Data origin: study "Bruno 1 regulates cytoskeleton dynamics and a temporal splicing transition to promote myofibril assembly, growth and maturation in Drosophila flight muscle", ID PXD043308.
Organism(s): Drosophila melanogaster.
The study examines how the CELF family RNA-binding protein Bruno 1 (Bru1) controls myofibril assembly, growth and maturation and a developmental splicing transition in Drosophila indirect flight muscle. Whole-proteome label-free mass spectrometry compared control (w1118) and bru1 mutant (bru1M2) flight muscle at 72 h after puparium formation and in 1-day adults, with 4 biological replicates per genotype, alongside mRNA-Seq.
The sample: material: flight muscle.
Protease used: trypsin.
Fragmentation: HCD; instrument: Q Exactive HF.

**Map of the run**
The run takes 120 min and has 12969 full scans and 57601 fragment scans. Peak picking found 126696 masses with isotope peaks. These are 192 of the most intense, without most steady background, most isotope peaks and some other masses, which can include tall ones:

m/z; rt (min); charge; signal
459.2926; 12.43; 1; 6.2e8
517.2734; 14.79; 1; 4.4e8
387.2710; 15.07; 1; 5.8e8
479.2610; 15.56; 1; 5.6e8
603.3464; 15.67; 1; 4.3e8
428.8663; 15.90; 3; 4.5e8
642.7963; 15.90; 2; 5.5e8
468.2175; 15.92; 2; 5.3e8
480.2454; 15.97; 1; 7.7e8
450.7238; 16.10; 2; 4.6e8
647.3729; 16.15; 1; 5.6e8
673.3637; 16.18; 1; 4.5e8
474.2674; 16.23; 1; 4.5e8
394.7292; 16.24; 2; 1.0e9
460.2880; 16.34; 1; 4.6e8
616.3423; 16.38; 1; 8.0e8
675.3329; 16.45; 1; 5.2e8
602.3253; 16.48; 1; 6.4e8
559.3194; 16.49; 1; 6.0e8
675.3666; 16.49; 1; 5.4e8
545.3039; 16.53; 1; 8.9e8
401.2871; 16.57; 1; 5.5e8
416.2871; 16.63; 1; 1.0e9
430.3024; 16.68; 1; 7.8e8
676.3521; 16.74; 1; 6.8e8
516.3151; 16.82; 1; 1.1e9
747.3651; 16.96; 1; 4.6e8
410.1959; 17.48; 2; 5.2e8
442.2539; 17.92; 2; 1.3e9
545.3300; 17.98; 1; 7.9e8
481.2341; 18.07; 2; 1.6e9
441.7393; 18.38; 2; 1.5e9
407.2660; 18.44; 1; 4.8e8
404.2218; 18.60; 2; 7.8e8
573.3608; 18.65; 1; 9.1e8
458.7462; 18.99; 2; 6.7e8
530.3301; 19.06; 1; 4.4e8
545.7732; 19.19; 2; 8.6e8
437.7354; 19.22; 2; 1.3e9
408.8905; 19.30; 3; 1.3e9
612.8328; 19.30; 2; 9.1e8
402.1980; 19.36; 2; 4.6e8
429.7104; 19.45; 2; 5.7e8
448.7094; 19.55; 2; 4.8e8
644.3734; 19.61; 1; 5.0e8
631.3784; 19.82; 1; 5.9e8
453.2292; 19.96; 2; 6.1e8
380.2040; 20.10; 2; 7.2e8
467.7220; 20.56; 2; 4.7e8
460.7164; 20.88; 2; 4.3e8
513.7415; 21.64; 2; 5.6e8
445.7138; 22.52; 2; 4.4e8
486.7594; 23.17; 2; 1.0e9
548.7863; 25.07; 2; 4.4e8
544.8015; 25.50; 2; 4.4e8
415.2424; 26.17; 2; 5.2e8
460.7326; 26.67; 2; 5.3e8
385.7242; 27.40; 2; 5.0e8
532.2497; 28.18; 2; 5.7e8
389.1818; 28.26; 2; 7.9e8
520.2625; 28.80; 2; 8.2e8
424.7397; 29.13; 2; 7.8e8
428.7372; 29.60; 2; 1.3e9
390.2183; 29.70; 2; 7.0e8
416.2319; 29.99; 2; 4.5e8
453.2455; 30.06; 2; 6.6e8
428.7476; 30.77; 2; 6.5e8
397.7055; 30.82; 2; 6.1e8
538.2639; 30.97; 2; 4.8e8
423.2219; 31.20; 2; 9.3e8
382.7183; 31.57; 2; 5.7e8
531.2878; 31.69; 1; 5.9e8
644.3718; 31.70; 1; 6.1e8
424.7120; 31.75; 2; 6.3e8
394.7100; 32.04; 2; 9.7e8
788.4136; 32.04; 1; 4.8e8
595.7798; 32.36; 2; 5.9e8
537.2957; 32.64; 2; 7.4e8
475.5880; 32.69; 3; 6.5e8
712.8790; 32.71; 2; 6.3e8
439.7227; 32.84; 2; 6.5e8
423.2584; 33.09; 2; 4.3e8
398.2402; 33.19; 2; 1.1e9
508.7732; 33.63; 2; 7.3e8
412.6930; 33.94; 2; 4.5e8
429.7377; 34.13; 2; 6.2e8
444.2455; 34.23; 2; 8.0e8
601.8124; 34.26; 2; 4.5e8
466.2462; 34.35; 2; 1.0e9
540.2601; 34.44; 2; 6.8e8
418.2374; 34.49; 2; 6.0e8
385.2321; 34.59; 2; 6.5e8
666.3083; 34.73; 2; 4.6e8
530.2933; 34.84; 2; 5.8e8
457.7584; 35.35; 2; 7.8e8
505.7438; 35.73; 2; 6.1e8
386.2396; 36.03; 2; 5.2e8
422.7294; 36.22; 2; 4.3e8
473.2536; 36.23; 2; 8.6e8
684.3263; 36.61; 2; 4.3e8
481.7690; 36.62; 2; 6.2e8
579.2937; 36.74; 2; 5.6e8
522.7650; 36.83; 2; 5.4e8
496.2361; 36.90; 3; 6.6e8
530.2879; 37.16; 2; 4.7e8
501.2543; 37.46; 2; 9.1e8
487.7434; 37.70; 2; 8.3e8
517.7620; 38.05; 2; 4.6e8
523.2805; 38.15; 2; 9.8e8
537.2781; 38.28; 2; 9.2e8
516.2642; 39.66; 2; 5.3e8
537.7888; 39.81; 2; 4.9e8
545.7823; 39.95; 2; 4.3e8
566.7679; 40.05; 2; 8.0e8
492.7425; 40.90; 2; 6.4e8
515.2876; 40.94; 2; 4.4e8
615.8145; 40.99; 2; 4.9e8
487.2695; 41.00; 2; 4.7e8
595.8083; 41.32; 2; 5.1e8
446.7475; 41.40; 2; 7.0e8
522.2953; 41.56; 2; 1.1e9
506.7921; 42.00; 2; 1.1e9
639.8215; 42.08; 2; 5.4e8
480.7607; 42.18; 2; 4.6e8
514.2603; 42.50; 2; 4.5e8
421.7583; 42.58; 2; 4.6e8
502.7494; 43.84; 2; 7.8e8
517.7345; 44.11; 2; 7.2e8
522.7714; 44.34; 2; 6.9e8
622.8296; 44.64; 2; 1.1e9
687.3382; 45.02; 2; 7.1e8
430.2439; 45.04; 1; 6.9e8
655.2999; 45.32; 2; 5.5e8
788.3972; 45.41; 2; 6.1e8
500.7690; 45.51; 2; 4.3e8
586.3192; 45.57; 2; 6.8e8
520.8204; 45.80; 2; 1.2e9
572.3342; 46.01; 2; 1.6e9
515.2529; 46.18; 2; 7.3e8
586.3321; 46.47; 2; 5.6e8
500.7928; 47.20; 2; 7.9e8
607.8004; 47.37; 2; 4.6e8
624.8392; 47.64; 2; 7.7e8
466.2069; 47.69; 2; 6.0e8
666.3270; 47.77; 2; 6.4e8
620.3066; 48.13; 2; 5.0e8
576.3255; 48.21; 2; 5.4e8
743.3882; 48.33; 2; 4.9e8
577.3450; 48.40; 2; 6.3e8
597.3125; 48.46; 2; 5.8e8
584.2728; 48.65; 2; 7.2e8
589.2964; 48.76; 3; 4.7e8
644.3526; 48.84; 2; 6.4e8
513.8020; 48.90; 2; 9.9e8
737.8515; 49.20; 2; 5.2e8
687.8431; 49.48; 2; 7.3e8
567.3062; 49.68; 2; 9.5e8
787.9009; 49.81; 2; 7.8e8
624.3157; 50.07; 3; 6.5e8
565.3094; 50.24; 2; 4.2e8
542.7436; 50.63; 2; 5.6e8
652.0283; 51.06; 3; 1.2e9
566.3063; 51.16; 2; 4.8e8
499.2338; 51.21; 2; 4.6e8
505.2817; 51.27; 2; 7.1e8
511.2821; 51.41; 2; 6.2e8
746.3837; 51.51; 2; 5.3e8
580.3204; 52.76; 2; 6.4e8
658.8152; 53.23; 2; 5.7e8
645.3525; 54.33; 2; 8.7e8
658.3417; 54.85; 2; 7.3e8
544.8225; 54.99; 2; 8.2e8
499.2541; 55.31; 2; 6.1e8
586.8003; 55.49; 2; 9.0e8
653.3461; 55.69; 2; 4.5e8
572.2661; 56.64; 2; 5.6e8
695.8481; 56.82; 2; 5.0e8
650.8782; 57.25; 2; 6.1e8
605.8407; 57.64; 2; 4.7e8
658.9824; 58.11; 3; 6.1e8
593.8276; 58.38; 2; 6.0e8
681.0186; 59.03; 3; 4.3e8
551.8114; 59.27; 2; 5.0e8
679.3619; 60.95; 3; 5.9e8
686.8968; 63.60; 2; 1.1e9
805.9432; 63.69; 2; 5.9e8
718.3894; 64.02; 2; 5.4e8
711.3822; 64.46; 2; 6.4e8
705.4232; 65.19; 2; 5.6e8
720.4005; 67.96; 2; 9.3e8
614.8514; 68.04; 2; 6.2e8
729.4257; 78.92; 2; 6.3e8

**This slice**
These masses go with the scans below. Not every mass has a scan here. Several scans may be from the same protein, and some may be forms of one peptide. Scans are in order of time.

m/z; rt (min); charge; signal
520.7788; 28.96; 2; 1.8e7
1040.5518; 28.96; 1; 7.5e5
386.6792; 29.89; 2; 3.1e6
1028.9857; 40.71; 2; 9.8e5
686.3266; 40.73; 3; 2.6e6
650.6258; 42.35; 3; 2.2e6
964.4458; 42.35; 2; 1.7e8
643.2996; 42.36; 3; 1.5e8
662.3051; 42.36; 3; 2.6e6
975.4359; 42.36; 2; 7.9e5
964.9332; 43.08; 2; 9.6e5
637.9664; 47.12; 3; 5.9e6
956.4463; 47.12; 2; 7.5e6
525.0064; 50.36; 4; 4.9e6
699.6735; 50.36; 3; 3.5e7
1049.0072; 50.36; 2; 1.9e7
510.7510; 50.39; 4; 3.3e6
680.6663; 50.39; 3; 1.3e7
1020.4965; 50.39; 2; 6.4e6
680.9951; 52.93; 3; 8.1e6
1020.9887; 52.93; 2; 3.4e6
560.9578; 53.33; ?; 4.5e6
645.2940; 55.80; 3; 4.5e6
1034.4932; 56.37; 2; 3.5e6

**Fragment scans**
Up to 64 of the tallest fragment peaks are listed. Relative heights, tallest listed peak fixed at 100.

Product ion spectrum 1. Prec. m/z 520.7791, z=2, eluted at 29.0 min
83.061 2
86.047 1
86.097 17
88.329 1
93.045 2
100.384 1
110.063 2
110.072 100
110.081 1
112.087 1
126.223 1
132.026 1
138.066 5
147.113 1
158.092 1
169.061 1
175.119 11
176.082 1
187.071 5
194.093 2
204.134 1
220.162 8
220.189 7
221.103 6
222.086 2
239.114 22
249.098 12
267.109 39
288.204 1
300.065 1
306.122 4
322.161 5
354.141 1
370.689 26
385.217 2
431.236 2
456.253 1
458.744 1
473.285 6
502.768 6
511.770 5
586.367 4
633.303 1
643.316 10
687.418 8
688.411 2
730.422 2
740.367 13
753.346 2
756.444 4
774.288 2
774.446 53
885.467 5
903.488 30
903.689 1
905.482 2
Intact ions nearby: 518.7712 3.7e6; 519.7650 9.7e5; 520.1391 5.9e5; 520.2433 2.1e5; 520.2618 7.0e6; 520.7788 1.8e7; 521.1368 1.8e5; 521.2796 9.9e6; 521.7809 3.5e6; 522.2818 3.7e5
Peptide call: HESTLANLR - firm, 99%
Explained peaks: 86.097 immonium L/I | 110.072 immonium H | 112.087 immonium R-NH3 | 158.092 y1-NH3 | 175.119 y1 | 239.114 a2 | 249.098 b2-H2O | 267.109 b2 | 288.204 y2 | 354.141 b3 | 385.217 y3-NH3 | 456.253 y4-NH3 | 473.285 y4 | 511.770 prec-H2O++ | 586.367 y5 | 687.418 y6 | 753.346 b7 | 756.444 y7-H2O | 774.446 y7 | 903.488 y8

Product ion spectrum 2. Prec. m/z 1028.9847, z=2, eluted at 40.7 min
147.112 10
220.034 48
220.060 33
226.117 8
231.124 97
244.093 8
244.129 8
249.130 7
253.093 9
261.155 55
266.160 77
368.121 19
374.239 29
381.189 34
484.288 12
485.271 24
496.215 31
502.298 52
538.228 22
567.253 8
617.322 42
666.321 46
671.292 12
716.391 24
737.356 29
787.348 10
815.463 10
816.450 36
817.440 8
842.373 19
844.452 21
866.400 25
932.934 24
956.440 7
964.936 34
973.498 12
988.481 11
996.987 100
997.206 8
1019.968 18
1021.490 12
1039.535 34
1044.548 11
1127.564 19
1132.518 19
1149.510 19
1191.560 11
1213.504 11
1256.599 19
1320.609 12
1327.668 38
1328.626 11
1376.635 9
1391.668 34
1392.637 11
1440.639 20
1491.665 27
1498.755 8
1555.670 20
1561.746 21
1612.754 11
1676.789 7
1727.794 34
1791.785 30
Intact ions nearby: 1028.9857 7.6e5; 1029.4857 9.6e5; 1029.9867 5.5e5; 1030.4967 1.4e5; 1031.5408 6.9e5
Peptide call: KHN(+0.98)DAVAEM(+15.99)AEQVDQLNK - firm, 99%
Explained peaks: 147.112 y1 | 244.093 int DQ | 244.129 y2-NH3 | 249.130 b2-NH3 | 253.093 int HN(+0.98) | 261.155 y2 | 266.160 b2 | 368.121 int HN(+0.98)D | 374.239 y3 | 381.189 b3 | 484.288 y4-H2O | 485.271 y4-NH3 | 496.215 b4 | 502.298 y4 | 567.253 b5 | 617.322 y5 | 666.321 b6 | 671.292 b12++ | 716.391 y6 | 737.356 b7 | 842.373 b15++ | 844.452 y7 | 866.400 b8 | 932.934 y17-CH4SO++ | 964.936 y17++ | 973.498 y8 | 996.987 prec-CH4SO++ | 1019.968 prec-H2O++ | 1044.548 y9 | 1127.564 y10-CH4SO | 1149.510 b11-CH4SO | 1191.560 y10 | 1213.504 b11 | 1320.609 y11 | 1376.635 b13-CH4SO | 1391.668 y12 | 1440.639 b13 | 1491.665 b14-CH4SO | 1555.670 b14 | 1561.746 y14 | 1676.789 y15 | 1791.785 y16

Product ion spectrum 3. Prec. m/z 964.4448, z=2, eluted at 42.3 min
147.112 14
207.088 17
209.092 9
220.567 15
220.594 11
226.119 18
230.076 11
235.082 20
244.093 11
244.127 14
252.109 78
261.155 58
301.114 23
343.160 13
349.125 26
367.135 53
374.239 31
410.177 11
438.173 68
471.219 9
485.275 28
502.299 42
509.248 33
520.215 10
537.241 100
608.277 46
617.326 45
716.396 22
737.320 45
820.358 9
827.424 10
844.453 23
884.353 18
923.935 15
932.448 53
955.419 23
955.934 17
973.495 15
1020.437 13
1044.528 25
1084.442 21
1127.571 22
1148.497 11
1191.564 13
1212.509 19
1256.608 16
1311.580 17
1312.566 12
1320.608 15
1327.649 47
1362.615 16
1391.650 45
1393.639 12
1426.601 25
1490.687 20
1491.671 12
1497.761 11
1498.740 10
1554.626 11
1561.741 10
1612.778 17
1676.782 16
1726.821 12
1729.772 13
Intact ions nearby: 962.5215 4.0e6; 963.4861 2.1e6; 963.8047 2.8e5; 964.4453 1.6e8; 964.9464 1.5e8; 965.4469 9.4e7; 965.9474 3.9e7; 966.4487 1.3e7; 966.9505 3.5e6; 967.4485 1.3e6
Against scan 2, the neutral mass is about 129.08 Da lighter. The peaks in common include scan 2's y7, y8, y9, y10, y11, y12, y14 and y15. Moved by the same mass: that scan's b3 to 252.109 (b2 here), b4 to 367.135 (b3 here), b5 to 438.173 (b4 here), b6 to 537.241 (b5 here), b7 to 608.277 (b6 here).
Peptide call: HNDAVAEM(+15.99)AEQVDQLNK - firm, 99%
Explained peaks: 147.112 y1 | 230.076 int ND | 235.082 b2-NH3 | 244.093 int DQ | 244.127 y2-NH3 | 252.109 b2 | 261.155 y2 | 301.114 int NDA | 343.160 int QVD | 349.125 b3-H2O | 367.135 b3 | 374.239 y3 | 410.177 a4 | 438.173 b4 | 471.219 int QVDQ | 485.275 y4-NH3 | 502.299 y4 | 509.248 a5 | 520.215 b5-NH3 | 537.241 b5 | 608.277 b6 | 617.326 y5 | 716.396 y6 | 737.320 b7 | 820.358 b8-CH4SO | 827.424 y7-NH3 | 844.453 y7 | 884.353 b8 | 932.448 prec-CH4SO++ | 955.934 prec-NH3++ | 973.495 y8 | 1020.437 b10-CH4SO | 1044.528 y9 | 1084.442 b10 | 1127.571 y10-CH4SO | 1148.497 b11-CH4SO | 1191.564 y10 | 1212.509 b11 | 1256.608 y11-CH4SO | 1320.608 y11 | 1327.649 y12-CH4SO | 1391.650 y12 | 1426.601 b13 | 1497.761 y14-CH4SO | 1561.741 y14 | 1612.778 y15-CH4SO | 1676.782 y15 | 1726.821 y16-CH4SO

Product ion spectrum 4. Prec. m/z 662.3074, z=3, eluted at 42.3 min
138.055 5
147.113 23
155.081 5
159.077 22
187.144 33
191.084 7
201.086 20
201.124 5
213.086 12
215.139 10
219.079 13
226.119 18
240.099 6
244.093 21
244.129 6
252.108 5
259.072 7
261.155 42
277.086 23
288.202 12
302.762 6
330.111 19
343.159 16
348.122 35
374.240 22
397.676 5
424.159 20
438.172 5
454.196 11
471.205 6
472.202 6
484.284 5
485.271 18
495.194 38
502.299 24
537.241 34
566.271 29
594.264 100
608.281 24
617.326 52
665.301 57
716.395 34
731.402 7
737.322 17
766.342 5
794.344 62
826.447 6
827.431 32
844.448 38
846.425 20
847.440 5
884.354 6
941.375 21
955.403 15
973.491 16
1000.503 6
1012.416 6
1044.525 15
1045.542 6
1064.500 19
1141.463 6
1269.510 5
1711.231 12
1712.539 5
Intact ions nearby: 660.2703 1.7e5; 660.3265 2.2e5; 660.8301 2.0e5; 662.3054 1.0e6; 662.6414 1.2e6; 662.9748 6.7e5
Peptide call: HND(+57.02)AVAEM(+15.99)AEQVDQLNK - speculative, 35%; alternatively H(+57.02)NDAVAEM(+15.99)AEQVDQLNK - speculative, 25%; alternatively (+57.02)-HNDAVAEM(+15.99)AEQVDQLNK - speculative, 10%; alternatively something unlisted - speculative, 30%
Explained peaks (first sequence): 147.113 y1 | 191.084 int M(+15.99)A-CO | 201.086 int AE | 219.079 int M(+15.99)A | 244.093 int D(+57.02)A | 244.129 y2-NH3 | 252.108 b2 | 261.155 y2 | 277.086 int EM(+15.99) | 330.111 int AEM(+15.99)-H2O | 343.159 int D(+57.02)AV | 348.122 int AEM(+15.99) | 374.240 y3 | 397.676 b7++ | 424.159 b3 | 472.202 int EQVD | 485.271 y4-NH3 | 495.194 b4 | 502.299 y4 | 566.271 a5 | 594.264 b5 | 617.326 y5 | 665.301 b6 | 716.395 y6 | 794.344 b7 | 826.447 y7-H2O | 827.431 y7-NH3 | 844.448 y7 | 941.375 b8 | 973.491 y8 | 1012.416 b9 | 1044.525 y9 | 1141.463 b10 | 1269.510 b11

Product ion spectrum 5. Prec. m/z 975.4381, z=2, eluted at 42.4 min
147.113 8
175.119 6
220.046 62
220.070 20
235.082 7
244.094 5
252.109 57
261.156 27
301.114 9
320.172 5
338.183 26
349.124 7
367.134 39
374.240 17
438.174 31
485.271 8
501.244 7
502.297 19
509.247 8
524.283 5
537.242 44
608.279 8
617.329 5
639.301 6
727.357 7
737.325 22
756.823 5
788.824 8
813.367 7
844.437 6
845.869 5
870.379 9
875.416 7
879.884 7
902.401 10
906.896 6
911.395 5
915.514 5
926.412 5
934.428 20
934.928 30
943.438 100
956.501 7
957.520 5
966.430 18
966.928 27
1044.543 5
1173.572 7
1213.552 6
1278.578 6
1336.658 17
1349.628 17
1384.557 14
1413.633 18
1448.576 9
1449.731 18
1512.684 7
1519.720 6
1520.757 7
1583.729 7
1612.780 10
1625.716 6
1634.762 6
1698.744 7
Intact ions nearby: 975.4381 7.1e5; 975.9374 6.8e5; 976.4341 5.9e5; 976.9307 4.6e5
Relative to scan 3, this peptide measures about 21.99 Da heavier. Shared peaks include that scan's b5, b6, b7, y1, y2, y3, y4 and y5. Moved by the same mass: scan 3's b13 to 1448.576, y10 to 1213.552, y12 to 1413.633, y14 to 1583.729, y15 to 1698.744.
Peptide call: HNDAVAEM(+15.99)AEQVDQLNK, carrying a sodium ion in place of a proton (+21.982 Da) at an undetermined site - good, 90%
Explained peaks: 147.113 y1 | 235.082 b2-NH3 | 244.094 int DQ | 252.109 b2 | 261.156 y2 | 301.114 int NDA | 349.124 b3-H2O | 367.134 b3 | 374.240 y3 | 438.174 b4 | 485.271 y4-NH3 | 502.297 y4 | 509.247 a5 | 537.242 b5 | 608.279 b6 | 617.329 y5 | 737.325 b7 | 788.824 b14++ | 906.896 y16++ | 943.438 prec-CH4SO++ | 966.430 prec-H2O++ | 966.928 prec-NH3++ | 1213.552 y10 | 1349.628 y12-CH4SO | 1413.633 y12 | 1448.576 b13 | 1512.684 y13 | 1583.729 y14 | 1625.716 b15-CH4SO | 1634.762 y15-CH4SO | 1698.744 y15

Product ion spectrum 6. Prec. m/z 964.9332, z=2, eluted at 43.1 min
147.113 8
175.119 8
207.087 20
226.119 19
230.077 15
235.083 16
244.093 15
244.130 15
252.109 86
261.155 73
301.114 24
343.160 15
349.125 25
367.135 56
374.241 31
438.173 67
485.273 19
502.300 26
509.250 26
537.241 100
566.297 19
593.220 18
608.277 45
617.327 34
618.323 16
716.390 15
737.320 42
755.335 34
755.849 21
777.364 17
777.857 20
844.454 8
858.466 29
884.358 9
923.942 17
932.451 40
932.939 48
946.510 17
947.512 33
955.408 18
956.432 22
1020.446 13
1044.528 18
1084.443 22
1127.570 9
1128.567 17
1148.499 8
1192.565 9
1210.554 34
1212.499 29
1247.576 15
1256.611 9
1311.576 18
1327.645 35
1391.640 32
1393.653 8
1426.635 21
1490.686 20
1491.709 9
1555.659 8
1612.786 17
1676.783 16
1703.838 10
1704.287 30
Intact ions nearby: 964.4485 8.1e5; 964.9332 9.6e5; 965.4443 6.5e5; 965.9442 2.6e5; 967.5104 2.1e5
Peptide call: HNDAVAEM(+15.99)AEQVDQLNK isolated at M+1 - good, 90%
Explained peaks: 147.113 y1 | 230.077 int ND | 235.083 b2-NH3 | 244.093 int DQ | 244.130 y2-NH3 | 252.109 b2 | 261.155 y2 | 301.114 int NDA | 343.160 int QVD | 349.125 b3-H2O | 367.135 b3 | 374.241 y3 | 438.173 b4 | 485.273 y4-NH3 | 502.300 y4 | 509.250 a5 | 537.241 b5 | 608.277 b6 | 617.327 y5 | 716.390 y6 | 737.320 b7 | 844.454 y7 | 884.358 b8 | 932.451 prec-CH4SO++ | 955.408 b9 | 1044.528 y9 | 1084.443 b10 | 1127.570 y10-CH4SO | 1128.567 y10-CH4SO 13C | 1148.499 b11-CH4SO | 1212.499 b11 | 1256.611 y11-CH4SO | 1311.576 b12 | 1327.645 y12-CH4SO | 1391.640 y12 | 1612.786 y15-CH4SO | 1676.783 y15

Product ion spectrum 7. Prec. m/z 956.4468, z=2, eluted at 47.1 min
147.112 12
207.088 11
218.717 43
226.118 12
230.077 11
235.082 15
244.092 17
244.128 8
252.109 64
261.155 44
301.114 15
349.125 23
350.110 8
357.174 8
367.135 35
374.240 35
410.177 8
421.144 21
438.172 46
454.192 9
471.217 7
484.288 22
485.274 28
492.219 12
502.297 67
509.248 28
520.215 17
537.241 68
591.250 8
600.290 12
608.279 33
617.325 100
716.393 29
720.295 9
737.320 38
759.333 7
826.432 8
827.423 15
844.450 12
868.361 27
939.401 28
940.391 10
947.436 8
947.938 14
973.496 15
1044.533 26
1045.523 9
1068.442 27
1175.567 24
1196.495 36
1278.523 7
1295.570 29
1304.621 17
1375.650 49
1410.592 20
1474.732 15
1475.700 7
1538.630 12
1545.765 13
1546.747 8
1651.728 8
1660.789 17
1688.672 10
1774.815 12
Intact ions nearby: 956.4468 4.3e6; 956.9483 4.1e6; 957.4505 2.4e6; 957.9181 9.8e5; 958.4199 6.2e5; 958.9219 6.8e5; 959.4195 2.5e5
Against scan 3, this peptide measures about 16.00 Da lighter. Recurring here: scan 3's y2, y3, y4, y5, y6, y7, y8 and y9. Moved by the same mass: scan 3's b8 to 868.361, b10 to 1068.442, b11 to 1196.495, b13 to 1410.592, y10 to 1175.567.
Peptide call: HNDAVAEMAEQVDQLNK - firm, 99%
Explained peaks: 147.112 y1 | 230.077 int ND | 235.082 b2-NH3 | 244.092 int DQ | 244.128 y2-NH3 | 252.109 b2 | 261.155 y2 | 301.114 int NDA | 349.125 b3-H2O | 350.110 b3-NH3 | 357.174 int EQV | 367.135 b3 | 374.240 y3 | 410.177 a4 | 421.144 b4-NH3 | 438.172 b4 | 471.217 int QVDQ | 484.288 y4-H2O | 485.274 y4-NH3 | 502.297 y4 | 509.248 a5 | 520.215 b5-NH3 | 537.241 b5 | 591.250 b6-NH3 | 608.279 b6 | 617.325 y5 | 716.393 y6 | 720.295 b7-NH3 | 737.320 b7 | 826.432 y7-H2O | 827.423 y7-NH3 | 844.450 y7 | 868.361 b8 | 939.401 b9 | 947.436 prec-H2O++ | 947.938 prec-NH3++ | 973.496 y8 | 1044.533 y9 | 1068.442 b10 | 1175.567 y10 | 1196.495 b11 | 1295.570 b12 | 1304.621 y11 | 1375.650 y12 | 1410.592 b13 | 1474.732 y13 | 1545.765 y14 | 1651.728 b15 | 1660.789 y15 | 1774.815 y16

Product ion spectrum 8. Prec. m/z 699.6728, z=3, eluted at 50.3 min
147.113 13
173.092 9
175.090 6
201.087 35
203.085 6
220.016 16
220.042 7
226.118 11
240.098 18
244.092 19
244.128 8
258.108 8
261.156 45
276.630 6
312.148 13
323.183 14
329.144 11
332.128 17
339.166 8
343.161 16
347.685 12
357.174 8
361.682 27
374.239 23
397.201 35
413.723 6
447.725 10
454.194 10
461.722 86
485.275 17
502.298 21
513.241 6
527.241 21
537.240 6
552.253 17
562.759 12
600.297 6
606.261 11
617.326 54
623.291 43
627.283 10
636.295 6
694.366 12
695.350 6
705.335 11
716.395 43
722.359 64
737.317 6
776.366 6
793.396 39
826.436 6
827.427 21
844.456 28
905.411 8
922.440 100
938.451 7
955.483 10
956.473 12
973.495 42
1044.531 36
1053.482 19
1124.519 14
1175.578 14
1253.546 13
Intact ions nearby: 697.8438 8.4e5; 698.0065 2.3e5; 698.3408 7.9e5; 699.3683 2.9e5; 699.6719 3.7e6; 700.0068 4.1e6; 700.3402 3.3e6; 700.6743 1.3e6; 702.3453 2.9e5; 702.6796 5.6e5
Relative to scan 7, this peptide measures about 185.12 Da heavier. Shared peaks include scan 7's y3, y4, y5, y6, y7, y8, y9 and y10. Shifted by that mass: scan 7's b3 to 552.253 (b4 here), b4 to 623.291 (b5 here), b5 to 722.359 (b6 here), b6 to 793.396 (b7 here), b7 to 922.440 (b8 here).
Peptide call: (+57.02)-KHNDAVAEMAEQVDQLNK - fair, 70%; alternatively something unlisted - speculative, 30%
Explained peaks: 147.113 y1 | 173.092 int AE-CO | 175.090 int MA-CO | 201.087 int AE | 203.085 int MA | 240.098 int EQ-H2O | 244.092 int DQ | 244.128 y2-NH3 | 258.108 int EQ | 261.156 y2 | 276.630 b4++ | 312.148 b5++ | 323.183 b2 | 329.144 int AEQ | 332.128 int AEM | 339.166 int EQV-H2O | 343.161 int QVD | 357.174 int EQV | 361.682 b6++ | 374.239 y3 | 397.201 b7++ | 413.723 y7-H2O++ | 461.722 b8++ | 485.275 y4-NH3 | 502.298 y4 | 527.241 b9++ | 552.253 b4 | 562.759 b10++ | 600.297 y5-NH3 | 606.261 b5-NH3 | 617.326 y5 | 623.291 b5 | 627.283 b11++ | 694.366 a6 | 705.335 b6-NH3 | 716.395 y6 | 722.359 b6 | 776.366 b7-NH3 | 793.396 b7 | 826.436 y7-H2O | 827.427 y7-NH3 | 844.456 y7 | 905.411 b8-NH3 | 922.440 b8 | 955.483 y8-H2O | 956.473 y8-NH3 | 973.495 y8 | 1044.531 y9 | 1053.482 b9 | 1124.519 b10 | 1175.578 y10

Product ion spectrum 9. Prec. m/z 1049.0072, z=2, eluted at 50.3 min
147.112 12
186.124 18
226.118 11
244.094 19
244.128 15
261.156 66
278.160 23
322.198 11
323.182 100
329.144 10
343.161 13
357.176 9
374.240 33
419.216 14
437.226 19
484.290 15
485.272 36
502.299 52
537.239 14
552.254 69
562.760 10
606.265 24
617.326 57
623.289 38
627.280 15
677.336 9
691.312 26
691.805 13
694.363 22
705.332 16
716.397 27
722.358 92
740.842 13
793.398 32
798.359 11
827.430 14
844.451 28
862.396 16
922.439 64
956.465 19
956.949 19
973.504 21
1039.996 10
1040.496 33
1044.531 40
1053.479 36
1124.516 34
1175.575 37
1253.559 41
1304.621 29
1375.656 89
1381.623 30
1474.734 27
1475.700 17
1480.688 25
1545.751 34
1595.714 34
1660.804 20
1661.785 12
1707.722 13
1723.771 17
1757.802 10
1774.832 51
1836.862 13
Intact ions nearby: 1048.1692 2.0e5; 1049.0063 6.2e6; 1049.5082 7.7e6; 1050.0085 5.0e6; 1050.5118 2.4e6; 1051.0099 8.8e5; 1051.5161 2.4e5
Relative to scan 7, the neutral mass is about 185.12 Da heavier. Recurring here: that scan's y9, y10, y11, y12, y13, y14, y15 and y16. Moved by the same mass: that scan's b2 to 437.226 (b3 here), b3 to 552.254 (b4 here), b4 to 623.289 (b5 here), b5 to 722.358 (b6 here), b6 to 793.398 (b7 here).
Peptide call: (+57.02)-KHNDAVAEMAEQVDQLNK - tentative, 60%; alternatively K(+57.02)HNDAVAEMAEQVDQLNK - speculative, 30%
Explained peaks (first sequence): 147.112 y1 | 186.124 b1 | 244.094 int DQ | 244.128 y2-NH3 | 261.156 y2 | 323.182 b2 | 329.144 int AEQ | 343.161 int QVD | 357.176 int EQV | 374.240 y3 | 419.216 b3-H2O | 437.226 b3 | 484.290 y4-H2O | 485.272 y4-NH3 | 502.299 y4 | 552.254 b4 | 562.760 b10++ | 606.265 b5-NH3 | 617.326 y5 | 623.289 b5 | 627.280 b11++ | 691.312 b12++ | 694.363 a6 | 705.332 b6-NH3 | 716.397 y6 | 722.358 b6 | 740.842 b13++ | 793.398 b7 | 798.359 b14++ | 827.430 y7-NH3 | 844.451 y7 | 862.396 b15++ | 922.439 b8 | 973.504 y8 | 1039.996 prec-H2O++ | 1040.496 prec-NH3++ | 1044.531 y9 | 1053.479 b9 | 1124.516 b10 | 1175.575 y10 | 1253.559 b11 | 1304.621 y11 | 1375.656 y12 | 1381.623 b12 | 1474.734 y13 | 1480.688 b13 | 1545.751 y14 | 1595.714 b14 | 1660.804 y15 | 1723.771 b15 | 1757.802 y16-NH3 | 1774.832 y16 | 1836.862 b16

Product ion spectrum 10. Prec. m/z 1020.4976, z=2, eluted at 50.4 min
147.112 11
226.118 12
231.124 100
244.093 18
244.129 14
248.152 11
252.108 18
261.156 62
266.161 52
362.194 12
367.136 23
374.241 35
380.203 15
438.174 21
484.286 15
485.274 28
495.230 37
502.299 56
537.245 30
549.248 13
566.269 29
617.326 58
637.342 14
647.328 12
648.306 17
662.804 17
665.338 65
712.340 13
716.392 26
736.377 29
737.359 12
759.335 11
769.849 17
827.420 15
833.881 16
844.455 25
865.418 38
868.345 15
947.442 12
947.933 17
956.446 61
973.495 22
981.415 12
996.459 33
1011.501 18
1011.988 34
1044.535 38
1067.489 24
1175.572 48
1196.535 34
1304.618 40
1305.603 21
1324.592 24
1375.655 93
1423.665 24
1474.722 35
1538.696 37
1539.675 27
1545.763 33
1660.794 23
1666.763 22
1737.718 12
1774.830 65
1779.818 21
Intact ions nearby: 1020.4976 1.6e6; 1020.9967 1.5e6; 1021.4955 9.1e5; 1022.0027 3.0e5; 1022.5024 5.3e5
Relative to scan 7, the neutral mass is about 128.10 Da heavier. Recurring here: that scan's y9, y10, y11, y12, y13, y14, y15 and y16. Moved by the same mass: that scan's b2 to 380.203 (b3 here), b3 to 495.230 (b4 here), b4 to 566.269 (b5 here), b5 to 665.338 (b6 here), b6 to 736.377 (b7 here).
Peptide call: KHNDAVAEMAEQVDQLNK - firm, 99%
Explained peaks: 147.112 y1 | 244.093 int DQ | 244.129 y2-NH3 | 248.152 b2-H2O | 252.108 int HN | 261.156 y2 | 266.161 b2 | 362.194 b3-H2O | 367.136 int HND | 374.241 y3 | 380.203 b3 | 438.174 int HNDA | 484.286 y4-H2O | 485.274 y4-NH3 | 495.230 b4 | 502.299 y4 | 549.248 b5-NH3 | 566.269 b5 | 617.326 y5 | 637.342 a6 | 647.328 b6-H2O | 648.306 b6-NH3 | 662.804 b12++ | 665.338 b6 | 712.340 b13++ | 716.392 y6 | 736.377 b7 | 769.849 b14++ | 827.420 y7-NH3 | 833.881 b15++ | 844.455 y7 | 865.418 b8 | 947.442 b17++ | 947.933 y17-NH3++ | 956.446 y17++ | 973.495 y8 | 996.459 b9 | 1011.501 prec-H2O++ | 1011.988 prec-NH3++ | 1044.535 y9 | 1067.489 b10 | 1175.572 y10 | 1196.535 b11 | 1304.618 y11 | 1324.592 b12 | 1375.655 y12 | 1423.665 b13 | 1474.722 y13 | 1538.696 b14 | 1545.763 y14 | 1660.794 y15 | 1666.763 b15 | 1774.830 y16 | 1779.818 b16

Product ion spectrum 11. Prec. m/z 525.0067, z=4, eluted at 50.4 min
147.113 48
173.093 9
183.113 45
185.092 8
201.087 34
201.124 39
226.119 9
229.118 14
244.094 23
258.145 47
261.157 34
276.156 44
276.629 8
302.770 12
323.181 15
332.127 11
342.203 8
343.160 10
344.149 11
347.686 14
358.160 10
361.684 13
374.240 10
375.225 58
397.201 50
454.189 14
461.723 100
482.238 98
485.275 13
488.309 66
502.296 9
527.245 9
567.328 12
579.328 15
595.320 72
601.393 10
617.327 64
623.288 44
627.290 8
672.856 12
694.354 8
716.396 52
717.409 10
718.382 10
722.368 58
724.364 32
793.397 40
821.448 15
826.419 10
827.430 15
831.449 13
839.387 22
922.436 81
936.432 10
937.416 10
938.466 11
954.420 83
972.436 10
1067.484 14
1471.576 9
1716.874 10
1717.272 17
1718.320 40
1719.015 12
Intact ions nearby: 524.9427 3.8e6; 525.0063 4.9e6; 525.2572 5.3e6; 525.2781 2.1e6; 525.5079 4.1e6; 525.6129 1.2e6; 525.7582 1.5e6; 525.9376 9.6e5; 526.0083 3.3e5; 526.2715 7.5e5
Peptide call: K(+57.02)HNDAVAEMAEQVDQLNK - tentative, 40%; alternatively KH(+57.02)NDAVAEMAEQVDQLNK - speculative, 20%; alternatively (+57.02)-KHNDAVAEMAEQVDQLNK - speculative, 15%; alternatively something unlisted - speculative, 25%
Explained peaks (first sequence): 147.113 y1 | 261.157 y2 | 276.629 b4++ | 323.181 b2 | 332.127 int AEM | 343.160 int QVD | 361.684 b6++ | 374.240 y3 | 397.201 b7++ | 461.723 b8++ | 485.275 y4-NH3 | 502.296 y4 | 527.245 b9++ | 617.327 y5 | 623.288 b5 | 627.290 b11++ | 716.396 y6 | 722.368 b6 | 793.397 b7 | 827.430 y7-NH3 | 922.436 b8

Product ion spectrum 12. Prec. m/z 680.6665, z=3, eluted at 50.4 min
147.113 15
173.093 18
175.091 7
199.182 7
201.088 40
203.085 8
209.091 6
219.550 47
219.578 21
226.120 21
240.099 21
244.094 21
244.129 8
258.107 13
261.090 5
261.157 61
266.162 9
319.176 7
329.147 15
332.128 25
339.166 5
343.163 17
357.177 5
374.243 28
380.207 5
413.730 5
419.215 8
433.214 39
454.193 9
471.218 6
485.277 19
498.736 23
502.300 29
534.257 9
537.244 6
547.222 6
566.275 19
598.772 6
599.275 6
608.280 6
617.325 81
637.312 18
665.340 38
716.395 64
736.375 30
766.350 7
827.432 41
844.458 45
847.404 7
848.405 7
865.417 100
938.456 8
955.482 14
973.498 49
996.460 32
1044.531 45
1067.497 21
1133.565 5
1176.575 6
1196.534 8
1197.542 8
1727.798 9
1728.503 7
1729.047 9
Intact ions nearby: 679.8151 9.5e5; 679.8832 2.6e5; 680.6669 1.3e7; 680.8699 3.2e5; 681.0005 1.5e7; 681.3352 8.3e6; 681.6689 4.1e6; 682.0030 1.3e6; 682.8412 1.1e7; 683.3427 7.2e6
Same neutral mass as scan 10, at another charge and at about the same time. Recurring here: that scan's y2, y3, y4, y5, y6, y7, y8 and y9.
Peptide call: KHNDAVAEMAEQVDQLNK - firm, 99%
Explained peaks: 147.113 y1 | 173.093 int AE-CO | 175.091 int MA-CO | 201.088 int AE | 203.085 int MA | 240.099 int EQ-H2O | 244.094 int DQ | 244.129 y2-NH3 | 258.107 int EQ | 261.090 int EM | 261.157 y2 | 266.162 b2 | 329.147 int AEQ | 332.128 int AEM | 339.166 int EQV-H2O | 343.163 int QVD | 357.177 int EQV | 374.243 y3 | 380.207 b3 | 413.730 y7-H2O++ | 433.214 b8++ | 471.218 int QVDQ | 485.277 y4-NH3 | 498.736 b9++ | 502.300 y4 | 534.257 b10++ | 566.275 b5 | 598.772 b11++ | 599.275 b11++ 13C | 617.325 y5 | 665.340 b6 | 716.395 y6 | 736.375 b7 | 827.432 y7-NH3 | 844.458 y7 | 847.404 b8-H2O | 848.405 b8-NH3 | 865.417 b8 | 955.482 y8-H2O | 973.498 y8 | 996.460 b9 | 1044.531 y9 | 1067.497 b10 | 1196.534 b11 | 1197.542 b11 13C

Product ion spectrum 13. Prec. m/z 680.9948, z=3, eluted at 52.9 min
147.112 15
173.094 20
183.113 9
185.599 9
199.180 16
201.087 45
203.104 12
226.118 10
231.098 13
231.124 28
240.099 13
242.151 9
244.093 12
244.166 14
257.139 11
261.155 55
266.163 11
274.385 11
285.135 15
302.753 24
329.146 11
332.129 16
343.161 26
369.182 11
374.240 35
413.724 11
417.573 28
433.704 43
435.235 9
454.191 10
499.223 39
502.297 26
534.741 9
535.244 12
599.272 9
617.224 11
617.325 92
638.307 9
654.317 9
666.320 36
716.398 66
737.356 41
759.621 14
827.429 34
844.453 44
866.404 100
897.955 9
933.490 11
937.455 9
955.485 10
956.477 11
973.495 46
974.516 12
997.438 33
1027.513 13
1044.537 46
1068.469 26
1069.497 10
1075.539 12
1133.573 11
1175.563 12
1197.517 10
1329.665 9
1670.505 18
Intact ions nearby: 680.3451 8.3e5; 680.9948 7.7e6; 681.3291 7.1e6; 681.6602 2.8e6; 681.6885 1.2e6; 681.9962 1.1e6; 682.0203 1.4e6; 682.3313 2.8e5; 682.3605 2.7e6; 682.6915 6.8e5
Against scan 10, the neutral mass is about 0.98 Da heavier. Recurring here: scan 10's y3, y4, y5, y6, y7, y8, y9 and y10. Shifted by that mass: that scan's b6 to 666.320, b7 to 737.356, b8 to 866.404, b9 to 997.438, b10 to 1068.469.
Peptide call: KHN(+0.98)DAVAEMAEQVDQLNK - good, 95%
Explained peaks: 147.112 y1 | 173.094 int AE-CO | 201.087 int AE | 240.099 b4-NH3++ | 242.151 int QL | 244.093 int DQ | 261.155 y2 | 266.163 b2 | 329.146 int AEQ | 332.129 int AEM | 343.161 int QVD | 369.182 b7++ | 374.240 y3 | 413.724 y7-H2O++ | 433.704 b8++ | 499.223 b9++ | 502.297 y4 | 534.741 b10++ | 535.244 b10++ 13C | 617.325 y5 | 666.320 b6 | 716.398 y6 | 737.356 b7 | 827.429 y7-NH3 | 844.453 y7 | 866.404 b8 | 955.485 y8-H2O | 956.477 y8-NH3 | 973.495 y8 | 997.438 b9 | 1027.513 y9-NH3 | 1044.537 y9 | 1068.469 b10 | 1175.563 y10 | 1197.517 b11

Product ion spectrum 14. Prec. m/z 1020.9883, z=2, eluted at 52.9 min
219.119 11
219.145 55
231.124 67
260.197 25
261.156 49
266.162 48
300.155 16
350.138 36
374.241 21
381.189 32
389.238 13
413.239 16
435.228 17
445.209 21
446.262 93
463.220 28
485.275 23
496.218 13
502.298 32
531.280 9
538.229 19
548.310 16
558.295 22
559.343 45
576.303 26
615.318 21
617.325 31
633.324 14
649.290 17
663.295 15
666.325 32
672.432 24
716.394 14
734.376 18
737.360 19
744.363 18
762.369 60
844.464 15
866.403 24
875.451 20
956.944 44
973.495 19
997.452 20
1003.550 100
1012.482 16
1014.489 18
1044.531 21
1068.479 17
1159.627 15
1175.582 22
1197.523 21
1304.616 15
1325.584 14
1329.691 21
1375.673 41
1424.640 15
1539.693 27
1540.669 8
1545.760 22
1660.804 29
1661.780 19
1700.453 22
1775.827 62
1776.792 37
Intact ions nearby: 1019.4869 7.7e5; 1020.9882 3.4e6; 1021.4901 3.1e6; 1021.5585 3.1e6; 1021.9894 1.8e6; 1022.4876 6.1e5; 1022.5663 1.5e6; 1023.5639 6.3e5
The same neutral mass as scan 13, in a different charge state and at about the same time. Recurring here: scan 13's y3, y4, y5, y6, y7, y8, y9 and y10.
Peptide call: KHN(+0.98)DAVAEMAEQVDQLNK - firm, 99%
Explained peaks: 261.156 y2 | 266.162 b2 | 300.155 int VAE | 374.241 y3 | 381.189 b3 | 485.275 y4-NH3 | 496.218 b4 | 502.298 y4 | 617.325 y5 | 649.290 b6-NH3 | 663.295 b12++ | 666.325 b6 | 716.394 y6 | 737.360 b7 | 844.464 y7 | 866.403 b8 | 956.944 y17++ | 973.495 y8 | 997.452 b9 | 1012.482 prec-NH3++ | 1044.531 y9 | 1068.479 b10 | 1175.582 y10 | 1197.523 b11 | 1304.616 y11 | 1325.584 b12 | 1375.673 y12 | 1424.640 b13 | 1539.693 b14 | 1545.760 y14 | 1660.804 y15 | 1775.827 y16

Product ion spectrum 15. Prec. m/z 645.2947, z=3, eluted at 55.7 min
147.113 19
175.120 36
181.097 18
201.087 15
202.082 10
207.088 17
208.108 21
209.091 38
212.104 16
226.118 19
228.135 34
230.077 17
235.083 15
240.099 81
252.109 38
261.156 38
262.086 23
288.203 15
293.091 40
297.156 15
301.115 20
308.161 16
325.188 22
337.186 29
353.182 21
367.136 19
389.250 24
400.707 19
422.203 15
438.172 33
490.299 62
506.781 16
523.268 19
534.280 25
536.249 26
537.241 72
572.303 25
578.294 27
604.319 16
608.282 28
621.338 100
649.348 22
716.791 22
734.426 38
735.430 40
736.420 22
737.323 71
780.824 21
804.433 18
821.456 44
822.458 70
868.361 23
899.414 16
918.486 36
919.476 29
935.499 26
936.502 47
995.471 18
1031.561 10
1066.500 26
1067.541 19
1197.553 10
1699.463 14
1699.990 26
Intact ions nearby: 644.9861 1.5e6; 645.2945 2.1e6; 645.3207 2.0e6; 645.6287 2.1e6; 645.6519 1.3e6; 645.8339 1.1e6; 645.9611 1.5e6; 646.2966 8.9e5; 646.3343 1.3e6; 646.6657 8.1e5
Compared with scan 5, the neutral mass is about 16.00 Da lighter. Shared peaks include scan 5's b2, b3, b4, b5, b6, b7, y1 and y2. Moved by the same mass, divided by the ion's charge: scan 5's b14++ to 780.824, y10 to 1197.553.
Peptide call: HNDAVAEMAEQVDQLNK + a sodium ion in place of a proton (+21.982 Da) (site open) - good, 90%
Explained peaks: 147.113 y1 | 235.083 b2-NH3 | 252.109 b2 | 261.156 y2 | 301.115 int NDA | 367.136 b3 | 438.172 b4 | 537.241 b5 | 608.282 b6 | 716.791 b13++ | 737.323 b7 | 780.824 b14++ | 868.361 b8 | 995.471 y8 | 1197.553 y10

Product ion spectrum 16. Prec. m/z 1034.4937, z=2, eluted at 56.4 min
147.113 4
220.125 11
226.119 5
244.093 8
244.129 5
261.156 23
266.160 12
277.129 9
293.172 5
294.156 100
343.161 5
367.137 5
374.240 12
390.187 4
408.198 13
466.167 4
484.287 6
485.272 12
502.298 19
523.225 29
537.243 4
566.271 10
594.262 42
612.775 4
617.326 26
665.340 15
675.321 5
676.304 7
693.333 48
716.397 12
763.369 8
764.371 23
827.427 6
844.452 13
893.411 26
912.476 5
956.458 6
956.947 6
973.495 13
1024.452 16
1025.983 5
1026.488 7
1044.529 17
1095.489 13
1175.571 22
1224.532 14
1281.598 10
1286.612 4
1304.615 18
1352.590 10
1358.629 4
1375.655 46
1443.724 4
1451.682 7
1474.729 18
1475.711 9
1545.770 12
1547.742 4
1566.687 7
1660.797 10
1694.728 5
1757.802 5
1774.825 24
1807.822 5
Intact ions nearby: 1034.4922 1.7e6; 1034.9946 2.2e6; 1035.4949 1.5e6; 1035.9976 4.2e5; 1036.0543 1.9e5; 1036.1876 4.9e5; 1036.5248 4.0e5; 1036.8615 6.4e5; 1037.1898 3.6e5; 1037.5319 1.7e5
Against scan 10, the neutral mass is about 27.99 Da heavier. Shared peaks include scan 10's y9, y10, y11, y12, y13, y14, y15 and y16. Moved by the same mass: scan 10's b2 to 294.156, b3 to 408.198, b4 to 523.225, b5 to 594.262, b6 to 693.333.
Peptide call: (+27.99)-KHNDAVAEMAEQVDQLNK - good, 90%
Explained peaks: 147.113 y1 | 244.093 int DQ | 244.129 y2-NH3 | 261.156 y2 | 266.160 a2 | 277.129 b2-NH3 | 294.156 b2 | 343.161 int QVD | 367.137 int HND | 374.240 y3 | 390.187 b3-H2O | 408.198 b3 | 484.287 y4-H2O | 485.272 y4-NH3 | 502.298 y4 | 523.225 b4 | 566.271 a5 | 594.262 b5 | 612.775 b11++ | 617.326 y5 | 665.340 a6 | 675.321 b6-H2O | 676.304 b6-NH3 | 693.333 b6 | 716.397 y6 | 764.371 b7 | 827.427 y7-NH3 | 844.452 y7 | 893.411 b8 | 973.495 y8 | 1024.452 b9 | 1025.983 prec-NH3++ | 1026.488 prec-NH3++ 13C | 1044.529 y9 | 1095.489 b10 | 1175.571 y10 | 1224.532 b11 | 1286.612 y11-H2O | 1304.615 y11 | 1352.590 b12 | 1358.629 y12-NH3 | 1375.655 y12 | 1474.729 y13 | 1545.770 y14 | 1566.687 b14 | 1660.797 y15 | 1757.802 y16-NH3 | 1774.825 y16 | 1807.822 b16

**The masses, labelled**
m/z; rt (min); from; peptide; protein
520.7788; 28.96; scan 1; HESTLANLR; Mhc
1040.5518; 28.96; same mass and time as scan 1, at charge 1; HESTLANLR; Mhc
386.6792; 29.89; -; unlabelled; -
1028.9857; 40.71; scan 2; KHN(+0.98)DAVAEM(+15.99)AEQVDQLNK; Mhc
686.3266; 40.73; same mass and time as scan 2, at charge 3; KHN(+0.98)DAVAEM(+15.99)AEQVDQLNK; Mhc
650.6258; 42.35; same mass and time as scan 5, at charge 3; HNDAVAEM(+15.99)AEQVDQLNK and a sodium ion in place of a proton (+21.982 Da), position not fixed by the fragments; Mhc
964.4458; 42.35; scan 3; HNDAVAEM(+15.99)AEQVDQLNK; Mhc
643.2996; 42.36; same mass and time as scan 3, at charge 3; HNDAVAEM(+15.99)AEQVDQLNK; Mhc
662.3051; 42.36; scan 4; HND(+57.02)AVAEM(+15.99)AEQVDQLNK (only a guess); Mhc, if the peptide is right
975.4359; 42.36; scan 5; HNDAVAEM(+15.99)AEQVDQLNK + a sodium ion in place of a proton (+21.982 Da) (site open); Mhc
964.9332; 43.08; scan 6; HNDAVAEM(+15.99)AEQVDQLNK isolated at M+1; Mhc
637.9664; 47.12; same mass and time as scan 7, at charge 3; HNDAVAEMAEQVDQLNK; Mhc
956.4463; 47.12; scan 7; HNDAVAEMAEQVDQLNK; Mhc
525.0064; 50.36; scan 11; K(+57.02)HNDAVAEMAEQVDQLNK (only a guess); Mhc, if the peptide is right
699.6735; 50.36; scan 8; (+57.02)-KHNDAVAEMAEQVDQLNK (uncertain); Mhc, if the peptide is right
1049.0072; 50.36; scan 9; (+57.02)-KHNDAVAEMAEQVDQLNK (site uncertain); Mhc
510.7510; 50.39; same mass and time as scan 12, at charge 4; KHNDAVAEMAEQVDQLNK; Mhc
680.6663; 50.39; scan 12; KHNDAVAEMAEQVDQLNK; Mhc
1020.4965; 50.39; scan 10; KHNDAVAEMAEQVDQLNK; Mhc
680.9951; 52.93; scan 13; KHN(+0.98)DAVAEMAEQVDQLNK; Mhc
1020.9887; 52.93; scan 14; KHN(+0.98)DAVAEMAEQVDQLNK; Mhc
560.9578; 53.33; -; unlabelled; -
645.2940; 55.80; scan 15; HNDAVAEMAEQVDQLNK plus a sodium ion in place of a proton (+21.982 Da), site not determined; Mhc
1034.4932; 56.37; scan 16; (+27.99)-KHNDAVAEMAEQVDQLNK; Mhc

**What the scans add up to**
- Scans 1, 2, 3, 5, 6, 7, 9, 10, 12, 13, 14, 15 and 16: 3 peptides of Myosin heavy chain, muscle (Mhc, P05661). These scans cover residues 1184-1192 and 1194-1211 of its 1962 residues. Scans 4, 8 and 11 may belong here too.